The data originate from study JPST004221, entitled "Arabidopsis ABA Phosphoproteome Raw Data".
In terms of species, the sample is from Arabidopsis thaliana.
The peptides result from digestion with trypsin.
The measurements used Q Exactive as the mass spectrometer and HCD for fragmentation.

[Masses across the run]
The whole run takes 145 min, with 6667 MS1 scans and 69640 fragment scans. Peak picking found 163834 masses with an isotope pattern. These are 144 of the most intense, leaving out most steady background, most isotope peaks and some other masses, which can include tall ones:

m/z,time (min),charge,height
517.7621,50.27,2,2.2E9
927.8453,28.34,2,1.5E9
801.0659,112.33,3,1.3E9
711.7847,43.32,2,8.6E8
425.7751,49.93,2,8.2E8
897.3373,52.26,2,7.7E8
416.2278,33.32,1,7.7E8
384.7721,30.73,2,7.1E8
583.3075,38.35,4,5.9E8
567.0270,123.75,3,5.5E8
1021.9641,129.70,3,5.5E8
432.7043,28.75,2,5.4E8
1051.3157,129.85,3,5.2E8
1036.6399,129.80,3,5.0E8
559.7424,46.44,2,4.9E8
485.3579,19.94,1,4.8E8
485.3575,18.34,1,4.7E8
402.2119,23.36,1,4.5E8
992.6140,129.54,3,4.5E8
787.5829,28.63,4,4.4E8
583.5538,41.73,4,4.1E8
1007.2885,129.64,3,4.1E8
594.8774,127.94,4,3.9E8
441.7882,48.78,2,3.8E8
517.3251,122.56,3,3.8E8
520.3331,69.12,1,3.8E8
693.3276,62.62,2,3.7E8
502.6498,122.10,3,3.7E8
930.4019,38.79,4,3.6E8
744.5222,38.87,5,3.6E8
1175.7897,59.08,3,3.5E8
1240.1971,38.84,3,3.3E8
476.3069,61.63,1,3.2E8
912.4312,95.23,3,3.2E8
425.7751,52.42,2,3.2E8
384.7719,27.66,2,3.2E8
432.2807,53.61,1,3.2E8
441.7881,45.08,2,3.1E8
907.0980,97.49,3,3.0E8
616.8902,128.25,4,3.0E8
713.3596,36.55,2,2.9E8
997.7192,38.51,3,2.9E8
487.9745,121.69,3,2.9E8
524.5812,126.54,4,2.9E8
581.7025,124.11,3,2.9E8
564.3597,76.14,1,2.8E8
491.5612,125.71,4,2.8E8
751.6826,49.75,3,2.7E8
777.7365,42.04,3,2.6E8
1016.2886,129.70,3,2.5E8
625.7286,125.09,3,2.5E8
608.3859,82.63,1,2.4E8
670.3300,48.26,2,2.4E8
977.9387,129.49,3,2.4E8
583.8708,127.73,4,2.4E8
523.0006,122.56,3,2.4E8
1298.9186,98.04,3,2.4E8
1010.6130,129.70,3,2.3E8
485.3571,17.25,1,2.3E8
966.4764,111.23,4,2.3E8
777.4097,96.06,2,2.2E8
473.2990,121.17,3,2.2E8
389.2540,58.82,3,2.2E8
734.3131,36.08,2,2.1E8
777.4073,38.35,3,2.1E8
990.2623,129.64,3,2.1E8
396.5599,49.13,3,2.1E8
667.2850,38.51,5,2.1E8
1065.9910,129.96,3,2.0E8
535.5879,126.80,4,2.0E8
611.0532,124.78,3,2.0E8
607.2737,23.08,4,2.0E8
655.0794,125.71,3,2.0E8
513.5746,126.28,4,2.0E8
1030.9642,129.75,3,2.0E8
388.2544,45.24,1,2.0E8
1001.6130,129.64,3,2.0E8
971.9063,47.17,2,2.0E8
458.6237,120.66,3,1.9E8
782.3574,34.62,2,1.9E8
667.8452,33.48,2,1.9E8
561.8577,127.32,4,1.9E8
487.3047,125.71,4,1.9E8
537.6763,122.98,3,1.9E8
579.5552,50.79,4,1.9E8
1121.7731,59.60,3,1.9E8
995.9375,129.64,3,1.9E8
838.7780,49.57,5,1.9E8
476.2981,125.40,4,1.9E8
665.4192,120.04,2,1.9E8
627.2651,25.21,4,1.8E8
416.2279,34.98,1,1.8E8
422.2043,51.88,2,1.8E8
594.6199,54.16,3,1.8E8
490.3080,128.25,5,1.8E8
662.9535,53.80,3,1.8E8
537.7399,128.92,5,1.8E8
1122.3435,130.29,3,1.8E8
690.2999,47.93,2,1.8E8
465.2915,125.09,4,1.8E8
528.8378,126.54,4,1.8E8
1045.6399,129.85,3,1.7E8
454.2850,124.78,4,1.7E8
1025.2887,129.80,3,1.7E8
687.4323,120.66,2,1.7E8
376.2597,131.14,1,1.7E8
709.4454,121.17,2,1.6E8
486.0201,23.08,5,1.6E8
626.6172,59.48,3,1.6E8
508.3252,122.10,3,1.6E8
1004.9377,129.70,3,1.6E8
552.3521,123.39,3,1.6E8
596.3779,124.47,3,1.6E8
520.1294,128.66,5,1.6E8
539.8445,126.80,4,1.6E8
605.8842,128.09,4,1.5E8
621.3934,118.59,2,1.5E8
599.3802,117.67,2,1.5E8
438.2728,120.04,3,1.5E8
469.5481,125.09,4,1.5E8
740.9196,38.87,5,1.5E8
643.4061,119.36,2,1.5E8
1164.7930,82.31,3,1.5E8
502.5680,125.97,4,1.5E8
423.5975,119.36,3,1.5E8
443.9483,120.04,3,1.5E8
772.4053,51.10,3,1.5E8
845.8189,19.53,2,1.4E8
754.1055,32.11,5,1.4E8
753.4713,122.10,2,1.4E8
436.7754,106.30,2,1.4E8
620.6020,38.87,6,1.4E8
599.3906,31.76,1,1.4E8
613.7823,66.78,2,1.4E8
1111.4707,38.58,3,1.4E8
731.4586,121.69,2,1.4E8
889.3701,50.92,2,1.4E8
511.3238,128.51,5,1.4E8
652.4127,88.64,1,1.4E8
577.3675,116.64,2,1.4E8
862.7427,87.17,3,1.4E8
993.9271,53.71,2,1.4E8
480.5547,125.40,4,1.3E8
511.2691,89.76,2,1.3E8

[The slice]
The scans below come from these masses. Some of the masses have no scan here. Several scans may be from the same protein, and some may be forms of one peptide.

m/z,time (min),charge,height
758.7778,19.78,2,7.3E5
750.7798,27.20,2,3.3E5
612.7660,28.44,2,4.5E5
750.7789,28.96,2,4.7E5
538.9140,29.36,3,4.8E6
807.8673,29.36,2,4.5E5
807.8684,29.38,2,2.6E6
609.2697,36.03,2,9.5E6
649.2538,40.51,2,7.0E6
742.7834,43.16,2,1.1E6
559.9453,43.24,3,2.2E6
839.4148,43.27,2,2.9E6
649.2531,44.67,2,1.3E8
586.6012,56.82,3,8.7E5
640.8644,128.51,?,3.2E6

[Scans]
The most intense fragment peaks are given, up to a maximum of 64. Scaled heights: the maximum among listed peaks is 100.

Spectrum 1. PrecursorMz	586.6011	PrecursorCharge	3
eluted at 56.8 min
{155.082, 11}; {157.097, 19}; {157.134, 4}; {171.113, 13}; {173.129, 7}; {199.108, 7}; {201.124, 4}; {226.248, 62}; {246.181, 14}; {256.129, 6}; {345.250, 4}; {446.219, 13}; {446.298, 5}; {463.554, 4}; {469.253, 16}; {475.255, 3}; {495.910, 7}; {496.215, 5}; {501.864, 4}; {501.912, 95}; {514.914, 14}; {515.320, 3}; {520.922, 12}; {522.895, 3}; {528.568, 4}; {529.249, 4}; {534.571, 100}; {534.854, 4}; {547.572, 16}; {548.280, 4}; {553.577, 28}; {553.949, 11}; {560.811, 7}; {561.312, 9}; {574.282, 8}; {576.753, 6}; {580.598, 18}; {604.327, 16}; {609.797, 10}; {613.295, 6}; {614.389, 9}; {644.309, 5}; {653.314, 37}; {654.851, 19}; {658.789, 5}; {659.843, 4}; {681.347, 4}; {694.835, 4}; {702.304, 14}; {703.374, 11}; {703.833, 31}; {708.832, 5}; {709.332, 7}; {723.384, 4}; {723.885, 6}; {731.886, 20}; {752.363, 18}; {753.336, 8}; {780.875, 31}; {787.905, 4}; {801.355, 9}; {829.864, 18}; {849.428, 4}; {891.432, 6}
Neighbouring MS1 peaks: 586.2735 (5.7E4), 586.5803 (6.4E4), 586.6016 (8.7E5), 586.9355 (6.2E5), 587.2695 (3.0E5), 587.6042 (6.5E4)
Interpretation: VGPTSAS(ph)QTHVS(ph)TVVK (confidence 80%); alternatively VGPTSASQT(ph)HVS(ph)TVVK (confidence 20%)
Assigned peaks for the first candidate: y2 +VK 246.181, y3 +V 345.250, y3 2+ 173.129, y4 +T 446.298, y5 +S(ph) 613.295, y7 +HV 849.428, y11 2+ 658.789, y12 2+ +S 702.304, y14 2+ +PT 801.355, y14 3+ 534.571, y15 2+ +G 829.864, y15 3+ 553.577, b2 +VG 157.097, y5-H3PO4 515.320, y6-H3PO4 614.389, y10-H3PO4 2+ 574.282, y11-H3PO4 2+ 609.797, y12-H3PO4 2+ 653.314, y13-H3PO4 2+ 703.833, y14-H3PO4 2+ 752.363, y15-H3PO4 2+ 780.875, parent-H2O 3+ 580.598, GPT internal 256.129

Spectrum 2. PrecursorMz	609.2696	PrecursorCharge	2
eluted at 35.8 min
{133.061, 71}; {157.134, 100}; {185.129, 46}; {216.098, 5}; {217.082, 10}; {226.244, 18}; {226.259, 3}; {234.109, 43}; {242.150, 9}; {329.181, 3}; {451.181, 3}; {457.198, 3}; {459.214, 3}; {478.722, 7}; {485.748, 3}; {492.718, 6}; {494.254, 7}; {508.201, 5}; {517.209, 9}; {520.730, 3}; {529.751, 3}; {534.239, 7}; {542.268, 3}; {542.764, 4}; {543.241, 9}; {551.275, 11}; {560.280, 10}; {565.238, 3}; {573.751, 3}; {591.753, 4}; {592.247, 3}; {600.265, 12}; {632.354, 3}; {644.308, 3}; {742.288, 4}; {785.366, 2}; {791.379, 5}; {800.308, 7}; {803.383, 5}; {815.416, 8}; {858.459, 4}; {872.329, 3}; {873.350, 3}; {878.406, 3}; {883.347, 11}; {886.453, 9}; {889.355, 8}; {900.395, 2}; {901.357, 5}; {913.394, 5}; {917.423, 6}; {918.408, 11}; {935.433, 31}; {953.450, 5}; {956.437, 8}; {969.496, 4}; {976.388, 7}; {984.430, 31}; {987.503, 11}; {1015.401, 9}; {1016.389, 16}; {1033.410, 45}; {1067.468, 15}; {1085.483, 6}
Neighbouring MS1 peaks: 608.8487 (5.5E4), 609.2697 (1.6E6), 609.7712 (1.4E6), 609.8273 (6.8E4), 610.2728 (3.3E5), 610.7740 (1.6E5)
Interpretation: ALGSFRS(ph)NATN (confidence 99%)
Assigned peaks: y1 +N 133.061, y2 +T 234.109, y6 742.288, y7 +F 889.355, y8 +S 976.388, y9 +G 1033.410, y9 2+ 517.209, y10 2+ +L 573.751, b2 +AL 185.129, b3 +G 242.150, b4 +S 329.181, b6 +FR 632.354, b8 +S(ph)N 913.394, b8 2+ 457.198, b9 +A 984.430, b9 2+ 492.718, b10 +T 1085.483, b10 2+ 543.241, y2-H2O 216.098, y2-NH3 217.082, y6-H3PO4 644.308, y7-H3PO4 791.379, y7-NH3 872.329, y8-H3PO4 878.406, y9-H3PO4 935.433, y9-H2O 1015.401, y9-NH3 1016.389, y9-H2O 2+ 508.201, y10-NH3 2+ 565.238, b8-H3PO4 815.416, b9-H3PO4 886.453, b10-H3PO4 987.503, b10-H2O 1067.468, b10-H3PO4 2+ 494.254, b10-H2O 2+ 534.239, a2 157.134, a9 956.437, parent-H3PO4 2+ 560.280, parent-H2O 2+ 600.265

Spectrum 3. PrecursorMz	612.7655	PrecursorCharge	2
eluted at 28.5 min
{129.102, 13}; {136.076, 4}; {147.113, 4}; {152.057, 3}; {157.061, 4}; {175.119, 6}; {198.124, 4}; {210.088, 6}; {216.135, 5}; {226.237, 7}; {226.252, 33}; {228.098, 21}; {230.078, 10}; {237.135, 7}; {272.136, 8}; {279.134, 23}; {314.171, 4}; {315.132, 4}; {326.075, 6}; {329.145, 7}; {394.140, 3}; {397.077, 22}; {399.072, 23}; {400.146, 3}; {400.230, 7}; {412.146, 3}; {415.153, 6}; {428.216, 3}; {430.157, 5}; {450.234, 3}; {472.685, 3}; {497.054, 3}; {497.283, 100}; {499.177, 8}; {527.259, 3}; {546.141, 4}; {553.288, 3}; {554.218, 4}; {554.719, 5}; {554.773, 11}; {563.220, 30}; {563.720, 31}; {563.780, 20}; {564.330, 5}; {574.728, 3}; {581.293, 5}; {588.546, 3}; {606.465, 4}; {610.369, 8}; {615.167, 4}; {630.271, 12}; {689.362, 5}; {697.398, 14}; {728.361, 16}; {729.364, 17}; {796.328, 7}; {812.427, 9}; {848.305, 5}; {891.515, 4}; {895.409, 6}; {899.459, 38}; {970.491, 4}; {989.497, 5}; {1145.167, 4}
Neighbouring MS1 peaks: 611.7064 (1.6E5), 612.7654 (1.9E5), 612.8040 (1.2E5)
Interpretation: S(ph)SASDSLPPQR (confidence 60%); alternatively SS(ph)ASDSLPPQR (confidence 35%)
Assigned peaks for the first candidate: y1 +R 175.119, y3 +PQ 400.230, y4 +P 497.283, y5 +L 610.369, y6 +S 697.398, y7 +D 812.427, y8 +S 899.459, y8 2+ 450.234, y9 +A 970.491, b3 +S(ph)SA 326.075, b6 +SDS 615.167, b2-H3PO4 157.061, b3-H3PO4 228.098, b4-H3PO4 315.132, b5-H3PO4 430.157, b7-H3PO4 630.271, parent-H3PO4 2+ 563.780

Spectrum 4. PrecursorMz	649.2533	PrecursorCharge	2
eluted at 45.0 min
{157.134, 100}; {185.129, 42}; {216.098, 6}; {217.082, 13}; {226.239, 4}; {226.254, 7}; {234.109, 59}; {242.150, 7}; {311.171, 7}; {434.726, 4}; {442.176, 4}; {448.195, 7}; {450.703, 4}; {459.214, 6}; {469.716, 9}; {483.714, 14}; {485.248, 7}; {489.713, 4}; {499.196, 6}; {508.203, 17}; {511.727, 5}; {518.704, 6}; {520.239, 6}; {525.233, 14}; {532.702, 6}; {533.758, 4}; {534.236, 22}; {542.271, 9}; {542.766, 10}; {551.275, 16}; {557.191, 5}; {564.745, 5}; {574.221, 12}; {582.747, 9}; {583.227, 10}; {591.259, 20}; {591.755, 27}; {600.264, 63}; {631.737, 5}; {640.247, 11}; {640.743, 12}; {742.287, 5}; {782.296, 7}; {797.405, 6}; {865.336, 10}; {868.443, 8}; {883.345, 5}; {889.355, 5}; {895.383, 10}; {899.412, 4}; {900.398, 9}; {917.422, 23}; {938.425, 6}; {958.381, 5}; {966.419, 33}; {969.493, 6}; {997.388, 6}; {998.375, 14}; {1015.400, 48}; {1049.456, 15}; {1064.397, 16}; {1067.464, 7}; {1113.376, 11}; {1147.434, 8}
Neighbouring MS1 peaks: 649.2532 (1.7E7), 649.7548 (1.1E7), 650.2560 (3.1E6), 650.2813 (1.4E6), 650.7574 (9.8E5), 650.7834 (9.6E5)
Against scan 2, this peptide measures about 79.97 Da heavier. The peaks in common include scan 2's b2, b3, y2, y6 and y7. Moved by the same mass, divided by the ion's charge: scan 2's b9 to 1064.397, b9 2+ to 532.702, b10 2+ to 583.227, y9 to 1113.376, y9 2+ to 557.191.
Interpretation: ALGS(ph)FRS(ph)NATN (confidence 99%)
Assigned peaks: y2 +TN 234.109, y6 742.287, y7 +F 889.355, y9 +GS(ph) 1113.376, y9 2+ 557.191, b2 +AL 185.129, b3 +G 242.150, b9 1064.397, b9 2+ 532.702, b10 2+ +T 583.227, y2-H2O 216.098, y2-NH3 217.082, y8-H3PO4 958.381, y9-H3PO4 1015.400, y9-H3PO4 2+ 508.203, y10-H3PO4 2+ 564.745, b4-H3PO4 311.171, b8-H3PO4 895.383, b8-H3PO4 2+ 448.195, b9-H3PO4 966.419, b9-H3PO4 2+ 483.714, b10-H3PO4 1067.464, b10-H2O 1147.434, b10-H3PO4 2+ 534.236, b10-H2O 2+ 574.221, a2 157.134, parent-H3PO4 2+ 600.264, parent-H2O 2+ 640.247, parent-NH3 2+ 640.743

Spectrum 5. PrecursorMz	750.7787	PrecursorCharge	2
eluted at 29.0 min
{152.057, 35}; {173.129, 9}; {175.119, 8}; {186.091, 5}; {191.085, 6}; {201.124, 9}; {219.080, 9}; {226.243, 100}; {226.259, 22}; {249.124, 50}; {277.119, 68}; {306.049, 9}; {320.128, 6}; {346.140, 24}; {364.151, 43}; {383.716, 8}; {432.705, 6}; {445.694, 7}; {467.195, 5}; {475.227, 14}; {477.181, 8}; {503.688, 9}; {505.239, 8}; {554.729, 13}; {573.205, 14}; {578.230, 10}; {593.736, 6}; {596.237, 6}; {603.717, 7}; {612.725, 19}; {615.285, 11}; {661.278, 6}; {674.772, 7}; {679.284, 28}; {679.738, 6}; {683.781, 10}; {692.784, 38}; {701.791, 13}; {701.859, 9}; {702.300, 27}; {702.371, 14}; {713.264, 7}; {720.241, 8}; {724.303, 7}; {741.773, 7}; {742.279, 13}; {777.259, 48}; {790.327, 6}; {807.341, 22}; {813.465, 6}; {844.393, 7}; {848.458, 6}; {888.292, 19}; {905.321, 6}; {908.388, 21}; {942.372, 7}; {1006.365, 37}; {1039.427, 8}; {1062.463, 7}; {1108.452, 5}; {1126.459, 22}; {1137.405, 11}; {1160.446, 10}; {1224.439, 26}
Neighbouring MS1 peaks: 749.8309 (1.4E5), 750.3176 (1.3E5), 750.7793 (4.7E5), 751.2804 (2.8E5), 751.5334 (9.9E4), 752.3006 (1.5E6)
Interpretation: FESMTQGM(ox)GSSS(ph)R (confidence 45%); alternatively FESMTQGM(ox)GSS(ph)SR (confidence 40%); alternatively FESMTQGM(ox)GS(ph)SSR (confidence 15%)
Assigned peaks for the first candidate: y1 +R 175.119, y5 573.205, y6 +M(ox) 720.241, y7 +G 777.259, y8 +Q 905.321, y9 +T 1006.365, y9 2+ 503.688, y10 +M 1137.405, y11 +S 1224.439, y11 2+ 612.725, b2 +FE 277.119, b3 +S 364.151, b5 +MT 596.237, b6 +Q 724.303, y5-H3PO4 475.227, y7-H3PO4 679.284, y7-CH4SO 713.264, y8-H3PO4 807.341, y8-NH3 888.292, y9-H3PO4 908.388, y9-CH4SO 942.372, y10-H3PO4 1039.427, y11-H3PO4 1126.459, y11-CH4SO 1160.446, y11-H2O 2+ 603.717, b3-H2O 346.140, b4-H2O 477.181, b5-H2O 578.230, a2 249.124, parent-H3PO4 2+ 701.791, parent-H2O 2+ 741.773, SM-CO internal 191.085, SM internal 219.080, SMT internal 320.128

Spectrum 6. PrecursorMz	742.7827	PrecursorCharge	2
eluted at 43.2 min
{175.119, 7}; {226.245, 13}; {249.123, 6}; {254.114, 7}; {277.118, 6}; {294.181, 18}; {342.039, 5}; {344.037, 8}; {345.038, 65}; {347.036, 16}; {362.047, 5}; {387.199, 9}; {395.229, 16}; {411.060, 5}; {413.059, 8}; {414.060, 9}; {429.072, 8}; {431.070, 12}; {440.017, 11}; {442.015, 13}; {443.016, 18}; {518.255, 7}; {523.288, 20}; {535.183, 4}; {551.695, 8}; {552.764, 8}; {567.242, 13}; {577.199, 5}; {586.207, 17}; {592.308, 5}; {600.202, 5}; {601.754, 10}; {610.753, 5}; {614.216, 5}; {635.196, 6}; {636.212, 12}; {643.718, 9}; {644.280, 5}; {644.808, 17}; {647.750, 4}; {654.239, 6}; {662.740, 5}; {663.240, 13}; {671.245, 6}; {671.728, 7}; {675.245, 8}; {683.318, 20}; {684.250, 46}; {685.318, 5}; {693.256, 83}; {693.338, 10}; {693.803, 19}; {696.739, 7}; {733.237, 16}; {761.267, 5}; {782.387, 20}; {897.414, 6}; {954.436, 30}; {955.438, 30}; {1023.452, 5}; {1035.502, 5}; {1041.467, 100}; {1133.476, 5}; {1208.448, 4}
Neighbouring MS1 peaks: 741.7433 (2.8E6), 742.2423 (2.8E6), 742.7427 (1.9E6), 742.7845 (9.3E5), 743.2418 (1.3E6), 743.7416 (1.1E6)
Interpretation: FESMTQGMGS(ph)SSR (confidence 35%); alternatively FESMTQGMGSS(ph)SR (confidence 20%); alternatively FESMTQGMGSSS(ph)R (confidence 20%); alternatively FESMT(ph)QGMGSSSR (confidence 5%)
Assigned peaks for the first candidate: y1 +R 175.119, y7 761.267, y11 1208.448, b2 +FE 277.118, y10-H3PO4 1023.452, a2 249.123, parent-H3PO4 2+ 693.803

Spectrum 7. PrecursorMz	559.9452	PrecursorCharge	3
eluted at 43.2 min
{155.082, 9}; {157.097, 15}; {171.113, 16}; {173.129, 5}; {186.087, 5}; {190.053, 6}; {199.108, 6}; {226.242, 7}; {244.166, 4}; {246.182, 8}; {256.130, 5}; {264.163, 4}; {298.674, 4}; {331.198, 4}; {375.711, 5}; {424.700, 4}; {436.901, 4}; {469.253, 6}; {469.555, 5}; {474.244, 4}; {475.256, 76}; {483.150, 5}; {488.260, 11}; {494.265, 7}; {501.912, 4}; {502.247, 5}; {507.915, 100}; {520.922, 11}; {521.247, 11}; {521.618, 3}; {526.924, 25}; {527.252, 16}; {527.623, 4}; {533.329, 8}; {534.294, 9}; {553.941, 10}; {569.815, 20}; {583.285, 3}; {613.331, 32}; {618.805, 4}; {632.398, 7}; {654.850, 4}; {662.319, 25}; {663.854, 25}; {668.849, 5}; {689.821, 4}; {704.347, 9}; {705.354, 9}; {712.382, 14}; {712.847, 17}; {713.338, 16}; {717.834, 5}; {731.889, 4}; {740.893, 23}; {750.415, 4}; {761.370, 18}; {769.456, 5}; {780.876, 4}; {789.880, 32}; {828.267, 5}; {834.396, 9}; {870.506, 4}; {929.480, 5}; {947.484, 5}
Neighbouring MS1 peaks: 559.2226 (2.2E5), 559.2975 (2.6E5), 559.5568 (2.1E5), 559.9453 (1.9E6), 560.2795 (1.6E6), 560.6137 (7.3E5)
Interpretation: VGPTSAS(ph)QTHVSTVVK (confidence 98%)
Assigned peaks: y2 +VK 246.182, y3 2+ +V 173.129, y5 +ST 533.329, y6 +V 632.398, y7 +H 769.456, y8 +T 870.506, y10 2+ +S(ph)Q 583.285, y11 2+ +A 618.805, y12 2+ +S 662.319, y13 2+ +T 712.847, y14 2+ +P 761.370, y14 3+ 507.915, y15 2+ +G 789.880, y15 3+ 526.924, b2 +VG 157.097, y10-H3PO4 2+ 534.294, y11-H3PO4 2+ 569.815, y12-H3PO4 2+ 613.331, y13-H3PO4 2+ 663.854, y14-H3PO4 2+ 712.382, y15-H3PO4 2+ 740.893, y15-H2O 2+ 780.876, parent-H2O 3+ 553.941, GPT internal 256.130

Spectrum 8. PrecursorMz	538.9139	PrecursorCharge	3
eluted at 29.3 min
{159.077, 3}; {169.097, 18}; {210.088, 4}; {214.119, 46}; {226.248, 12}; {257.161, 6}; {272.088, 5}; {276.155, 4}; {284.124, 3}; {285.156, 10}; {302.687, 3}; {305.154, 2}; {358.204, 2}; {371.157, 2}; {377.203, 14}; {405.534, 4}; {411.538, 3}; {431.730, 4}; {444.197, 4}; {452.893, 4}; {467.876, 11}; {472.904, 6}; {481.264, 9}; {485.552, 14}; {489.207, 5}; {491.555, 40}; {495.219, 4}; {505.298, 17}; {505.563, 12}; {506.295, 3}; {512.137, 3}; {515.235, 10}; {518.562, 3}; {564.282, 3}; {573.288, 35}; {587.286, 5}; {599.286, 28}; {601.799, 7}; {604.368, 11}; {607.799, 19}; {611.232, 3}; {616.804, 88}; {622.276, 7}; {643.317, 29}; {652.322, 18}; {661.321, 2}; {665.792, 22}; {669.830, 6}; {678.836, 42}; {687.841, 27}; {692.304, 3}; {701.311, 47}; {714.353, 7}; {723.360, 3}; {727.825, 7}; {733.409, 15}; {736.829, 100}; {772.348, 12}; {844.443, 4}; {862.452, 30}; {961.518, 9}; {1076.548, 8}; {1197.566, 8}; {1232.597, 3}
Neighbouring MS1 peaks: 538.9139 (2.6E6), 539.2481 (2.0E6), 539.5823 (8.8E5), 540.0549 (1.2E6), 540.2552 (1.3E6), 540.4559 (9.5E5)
Interpretation: AAAASS(ph)DVEEVKTEK (confidence 99%)
Assigned peaks: y2 +EK 276.155, y3 +T 377.203, y4 +K 505.298, y5 +V 604.368, y5 2+ 302.687, y6 +E 733.409, y7 +E 862.452, y7 2+ 431.730, y8 +V 961.518, y8 2+ 481.264, y9 +D 1076.548, y10 2+ +S(ph) 622.276, y11 2+ +S 665.792, y12 2+ +A 701.311, y12 3+ 467.876, y13 2+ +A 736.829, y13 3+ 491.555, y14 2+ +A 772.348, y14 3+ 515.235, b3 +AAA 214.119, b4 +A 285.156, y6-H2O 2+ 358.204, y7-H2O 844.443, y10-H3PO4 2+ 573.288, y11-H3PO4 1232.597, y11-H3PO4 2+ 616.804, y12-H3PO4 2+ 652.322, y12-H2O 2+ 692.304, y13-H3PO4 2+ 687.841, y13-H2O 2+ 727.825, y14-H3PO4 2+ 723.360, a4 257.161, AS internal 159.077

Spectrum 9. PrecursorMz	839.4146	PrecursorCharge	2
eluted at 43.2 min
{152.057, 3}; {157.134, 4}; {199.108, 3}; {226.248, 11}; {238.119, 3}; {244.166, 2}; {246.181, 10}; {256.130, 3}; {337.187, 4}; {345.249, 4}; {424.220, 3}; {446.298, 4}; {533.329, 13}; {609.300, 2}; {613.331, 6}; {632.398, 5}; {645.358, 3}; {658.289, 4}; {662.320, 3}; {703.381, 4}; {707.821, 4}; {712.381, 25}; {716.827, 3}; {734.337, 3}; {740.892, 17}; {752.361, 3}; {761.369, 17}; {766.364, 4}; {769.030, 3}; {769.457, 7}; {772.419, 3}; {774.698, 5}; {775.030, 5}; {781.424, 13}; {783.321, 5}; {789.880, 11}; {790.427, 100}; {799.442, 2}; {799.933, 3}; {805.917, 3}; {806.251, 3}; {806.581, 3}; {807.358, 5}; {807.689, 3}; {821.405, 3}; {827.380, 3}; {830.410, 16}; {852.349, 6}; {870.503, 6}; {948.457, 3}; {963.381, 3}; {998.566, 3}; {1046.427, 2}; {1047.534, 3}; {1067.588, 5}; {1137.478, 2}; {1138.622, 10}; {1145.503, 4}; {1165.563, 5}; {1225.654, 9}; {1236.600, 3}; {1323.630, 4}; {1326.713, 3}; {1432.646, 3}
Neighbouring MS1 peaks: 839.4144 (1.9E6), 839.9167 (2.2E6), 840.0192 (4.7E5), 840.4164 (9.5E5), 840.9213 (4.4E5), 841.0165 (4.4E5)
The same neutral mass as scan 7, at another charge and at about the same time. Recurring here: scan 7's y2, y5, y6, y7, y8, y12 2+, y14 2+ and y15 2+.
Interpretation: VGPTSAS(ph)QTHVSTVVK (confidence 99%)
Assigned peaks: y2 +VK 246.181, y3 +V 345.249, y4 +T 446.298, y5 +S 533.329, y6 +V 632.398, y7 +H 769.457, y8 +T 870.503, y9 +Q 998.566, y10 +S(ph) 1165.563, y11 +A 1236.600, y12 +S 1323.630, y12 2+ 662.320, y14 2+ +PT 761.369, y15 2+ +G 789.880, b10 1046.427, b11 +V 1145.503, b14 +STV 1432.646, b14 2+ 716.827, b15 2+ +V 766.364, y10-H3PO4 1067.588, y11-H3PO4 1138.622, y12-H3PO4 1225.654, y12-H3PO4 2+ 613.331, y13-H3PO4 1326.713, y14-H3PO4 2+ 712.381, y14-H2O 2+ 752.361, y15-H3PO4 2+ 740.892, b4-H2O 337.187, b5-H2O 424.220, b10-H3PO4 948.457, b13-H2O 2+ 658.289, b14-H2O 2+ 707.821, parent-H3PO4 2+ 790.427, parent-H2O 2+ 830.410, PT internal 199.108, GPT-H2O internal 238.119, GPT internal 256.130

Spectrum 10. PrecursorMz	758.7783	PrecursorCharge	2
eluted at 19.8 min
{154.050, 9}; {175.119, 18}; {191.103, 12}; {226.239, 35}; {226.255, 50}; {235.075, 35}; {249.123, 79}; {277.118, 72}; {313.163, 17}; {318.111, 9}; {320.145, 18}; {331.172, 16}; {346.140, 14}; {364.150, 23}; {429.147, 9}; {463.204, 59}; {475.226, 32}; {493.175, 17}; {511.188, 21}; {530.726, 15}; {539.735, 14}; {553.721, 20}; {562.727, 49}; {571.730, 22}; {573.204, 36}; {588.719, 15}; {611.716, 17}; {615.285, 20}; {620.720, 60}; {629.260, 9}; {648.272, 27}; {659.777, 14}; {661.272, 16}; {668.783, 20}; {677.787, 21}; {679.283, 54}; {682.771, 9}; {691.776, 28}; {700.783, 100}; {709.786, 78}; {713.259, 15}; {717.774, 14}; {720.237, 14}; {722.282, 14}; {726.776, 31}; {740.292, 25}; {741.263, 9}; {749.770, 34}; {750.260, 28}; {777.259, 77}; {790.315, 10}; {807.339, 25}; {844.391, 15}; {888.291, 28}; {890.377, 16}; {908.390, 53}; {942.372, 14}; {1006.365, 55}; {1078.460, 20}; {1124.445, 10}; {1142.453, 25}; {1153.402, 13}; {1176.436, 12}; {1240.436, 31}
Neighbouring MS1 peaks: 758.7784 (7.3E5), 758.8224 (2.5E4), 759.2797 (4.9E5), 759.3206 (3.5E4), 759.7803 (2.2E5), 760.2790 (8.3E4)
Interpretation: FESM(ox)TQGM(ox)GSSS(ph)R (confidence 55%); alternatively FESM(ox)TQGM(ox)GSS(ph)SR (confidence 40%)
Assigned peaks for the first candidate: y1 +R 175.119, y3 +SS(ph) 429.147, y5 +GS 573.204, y6 +M(ox) 720.237, y7 +G 777.259, y9 +TQ 1006.365, y10 +M(ox) 1153.402, y11 +S 1240.436, y11 2+ 620.720, b2 +FE 277.118, b3 +S 364.150, b4 +M(ox) 511.188, b6 +TQ 740.292, y3-H3PO4 331.172, y5-H3PO4 475.226, y7-H3PO4 679.283, y7-CH4SO 713.259, y8-H3PO4 807.339, y8-NH3 888.291, y9-H3PO4 908.390, y9-CH4SO 942.372, y11-H3PO4 1142.453, y11-CH4SO 1176.436, y11-H3PO4 2+ 571.730, y11-CH4SO 2+ 588.719, y11-H2O 2+ 611.716, b3-H2O 346.140, b4-H2O 493.175, b6-H2O 722.282, a2 249.123, parent-H3PO4 2+ 709.786, parent-CH4SO 2+ 726.776, parent-H2O 2+ 749.770, parent-NH3 2+ 750.260, SM(ox) internal 235.075

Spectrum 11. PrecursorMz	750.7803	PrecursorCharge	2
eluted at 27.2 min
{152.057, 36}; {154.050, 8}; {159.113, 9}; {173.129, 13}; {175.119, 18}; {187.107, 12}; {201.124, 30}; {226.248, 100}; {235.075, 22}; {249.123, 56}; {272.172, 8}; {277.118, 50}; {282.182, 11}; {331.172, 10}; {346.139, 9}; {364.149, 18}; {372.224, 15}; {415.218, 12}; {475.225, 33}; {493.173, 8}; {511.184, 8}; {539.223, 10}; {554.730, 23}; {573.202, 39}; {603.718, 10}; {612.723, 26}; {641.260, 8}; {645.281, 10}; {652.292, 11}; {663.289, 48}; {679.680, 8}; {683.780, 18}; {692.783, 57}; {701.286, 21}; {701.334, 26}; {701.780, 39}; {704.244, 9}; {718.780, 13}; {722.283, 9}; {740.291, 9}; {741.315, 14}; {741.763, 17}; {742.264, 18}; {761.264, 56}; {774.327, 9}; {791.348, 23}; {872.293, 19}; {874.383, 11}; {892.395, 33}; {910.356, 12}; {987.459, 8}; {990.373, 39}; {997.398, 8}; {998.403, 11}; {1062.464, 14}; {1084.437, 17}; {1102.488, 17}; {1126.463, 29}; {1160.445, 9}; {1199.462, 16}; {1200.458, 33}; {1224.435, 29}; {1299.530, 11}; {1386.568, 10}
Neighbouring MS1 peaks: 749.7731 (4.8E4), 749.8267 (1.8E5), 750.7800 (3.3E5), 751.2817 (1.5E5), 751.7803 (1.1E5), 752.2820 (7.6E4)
Interpretation: FESM(ox)TQGMGSSS(ph)R (confidence 55%); alternatively FESM(ox)TQGMGSS(ph)SR (confidence 40%)
Assigned peaks for the first candidate: y1 +R 175.119, y5 573.202, y6 +M 704.244, y7 +G 761.264, y9 +TQ 990.373, y11 +SM(ox) 1224.435, y11 2+ 612.723, b2 +FE 277.118, b3 +S 364.149, b4 +M(ox) 511.184, b6 +TQ 740.291, y3-H3PO4 331.172, y5-H3PO4 475.225, y7-H3PO4 663.289, y8-H3PO4 791.348, y8-NH3 872.293, y9-H3PO4 892.395, y11-H3PO4 1126.463, y11-CH4SO 1160.445, y11-H2O 2+ 603.718, b3-H2O 346.139, b4-H2O 493.173, b6-H2O 722.283, a2 249.123, parent-CH4SO 2+ 718.780, parent-NH3 2+ 742.264, SM(ox) internal 235.075

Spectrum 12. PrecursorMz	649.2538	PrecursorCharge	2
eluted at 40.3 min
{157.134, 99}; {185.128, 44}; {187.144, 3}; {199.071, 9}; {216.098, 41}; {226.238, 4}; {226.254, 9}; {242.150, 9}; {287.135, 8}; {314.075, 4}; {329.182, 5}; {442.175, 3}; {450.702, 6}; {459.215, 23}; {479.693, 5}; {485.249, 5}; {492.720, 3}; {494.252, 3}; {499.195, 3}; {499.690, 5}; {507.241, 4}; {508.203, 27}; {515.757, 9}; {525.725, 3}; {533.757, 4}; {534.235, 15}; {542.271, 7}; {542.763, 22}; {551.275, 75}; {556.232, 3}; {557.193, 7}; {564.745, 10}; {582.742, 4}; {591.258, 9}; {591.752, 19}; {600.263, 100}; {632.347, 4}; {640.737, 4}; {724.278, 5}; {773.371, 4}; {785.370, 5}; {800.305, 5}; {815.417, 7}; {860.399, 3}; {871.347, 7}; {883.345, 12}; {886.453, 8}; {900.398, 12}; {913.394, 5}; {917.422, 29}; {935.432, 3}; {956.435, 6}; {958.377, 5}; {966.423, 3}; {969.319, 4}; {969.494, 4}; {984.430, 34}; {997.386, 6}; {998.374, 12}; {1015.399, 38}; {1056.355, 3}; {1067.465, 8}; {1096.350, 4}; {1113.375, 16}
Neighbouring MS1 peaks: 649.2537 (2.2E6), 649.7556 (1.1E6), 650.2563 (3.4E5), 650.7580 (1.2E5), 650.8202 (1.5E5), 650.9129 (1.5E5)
The same precursor as scan 4, but 5 min earlier. A modification may sit on another residue here, which would move the fragments between the two sites. Shared peaks include that scan's b2, b3, y9 and y9 2+.
Interpretation: ALGSFRS(ph)NAT(ph)N (confidence 99%)
Assigned peaks: y2 +T(ph)N 314.075, y7 969.319, y8 +S 1056.355, y9 +G 1113.375, y9 2+ 557.193, b2 +AL 185.128, b3 +G 242.150, b4 +S 329.182, b6 +FR 632.347, b8 +S(ph)N 913.394, b9 +A 984.430, b9 2+ 492.720, y2-H3PO4 216.098, y3-H3PO4 287.135, y6-H3PO4 724.278, y7-H3PO4 871.347, y8-H3PO4 958.377, y8-H3PO4 2+ 479.693, y9-H3PO4 1015.399, y9-NH3 1096.350, y9-H3PO4 2+ 508.203, y10-H3PO4 2+ 564.745, b8-H3PO4 815.417, b9-H3PO4 886.453, b9-H2O 966.423, b10-H3PO4 1067.465, b10-H3PO4 2+ 534.235, a2 157.134, a9 956.435, parent-H3PO4 2+ 600.263, parent-NH3 2+ 640.737

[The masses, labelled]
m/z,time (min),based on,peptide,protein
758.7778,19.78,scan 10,FESM(ox)TQGM(ox)GSSS(ph)R (site uncertain),TON1A
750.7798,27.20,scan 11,FESM(ox)TQGMGSSS(ph)R (site uncertain),TON1A
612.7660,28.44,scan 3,S(ph)SASDSLPPQR (site uncertain),TON1A
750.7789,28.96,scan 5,FESMTQGM(ox)GSSS(ph)R (site uncertain),TON1A
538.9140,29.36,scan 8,AAAASS(ph)DVEEVKTEK,FLN2
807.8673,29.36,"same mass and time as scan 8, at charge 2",AAAASS(ph)DVEEVKTEK,FLN2
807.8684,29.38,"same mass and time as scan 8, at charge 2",AAAASS(ph)DVEEVKTEK,FLN2
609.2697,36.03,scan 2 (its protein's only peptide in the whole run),ALGSFRS(ph)NATN,PIP2-7 (rests on one peptide)
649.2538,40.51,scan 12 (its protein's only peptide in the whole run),ALGSFRS(ph)NAT(ph)N,PIP2-7 (rests on one peptide)
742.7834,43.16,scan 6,FESMTQGMGS(ph)SSR (site uncertain),TON1A
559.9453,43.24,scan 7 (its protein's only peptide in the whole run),VGPTSAS(ph)QTHVSTVVK,At5g38990 (or a close relative) (rests on one peptide)
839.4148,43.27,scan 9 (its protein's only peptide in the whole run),VGPTSAS(ph)QTHVSTVVK,At5g38990 (or a close relative) (rests on one peptide)
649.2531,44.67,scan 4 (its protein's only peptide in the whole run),ALGS(ph)FRS(ph)NATN,PIP2-7 (rests on one peptide)
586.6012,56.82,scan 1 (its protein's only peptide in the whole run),VGPTSAS(ph)QTHVS(ph)TVVK (site uncertain),At5g38990 (or a close relative) (rests on one peptide)
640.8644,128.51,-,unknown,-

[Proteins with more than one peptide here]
- Scans 3, 5, 6, 10 and 11: 2 peptides of Protein TONNEAU 1a (TON1A, Q9FQ25). These scans cover residues 143-155 and 175-185 of its 260 residues.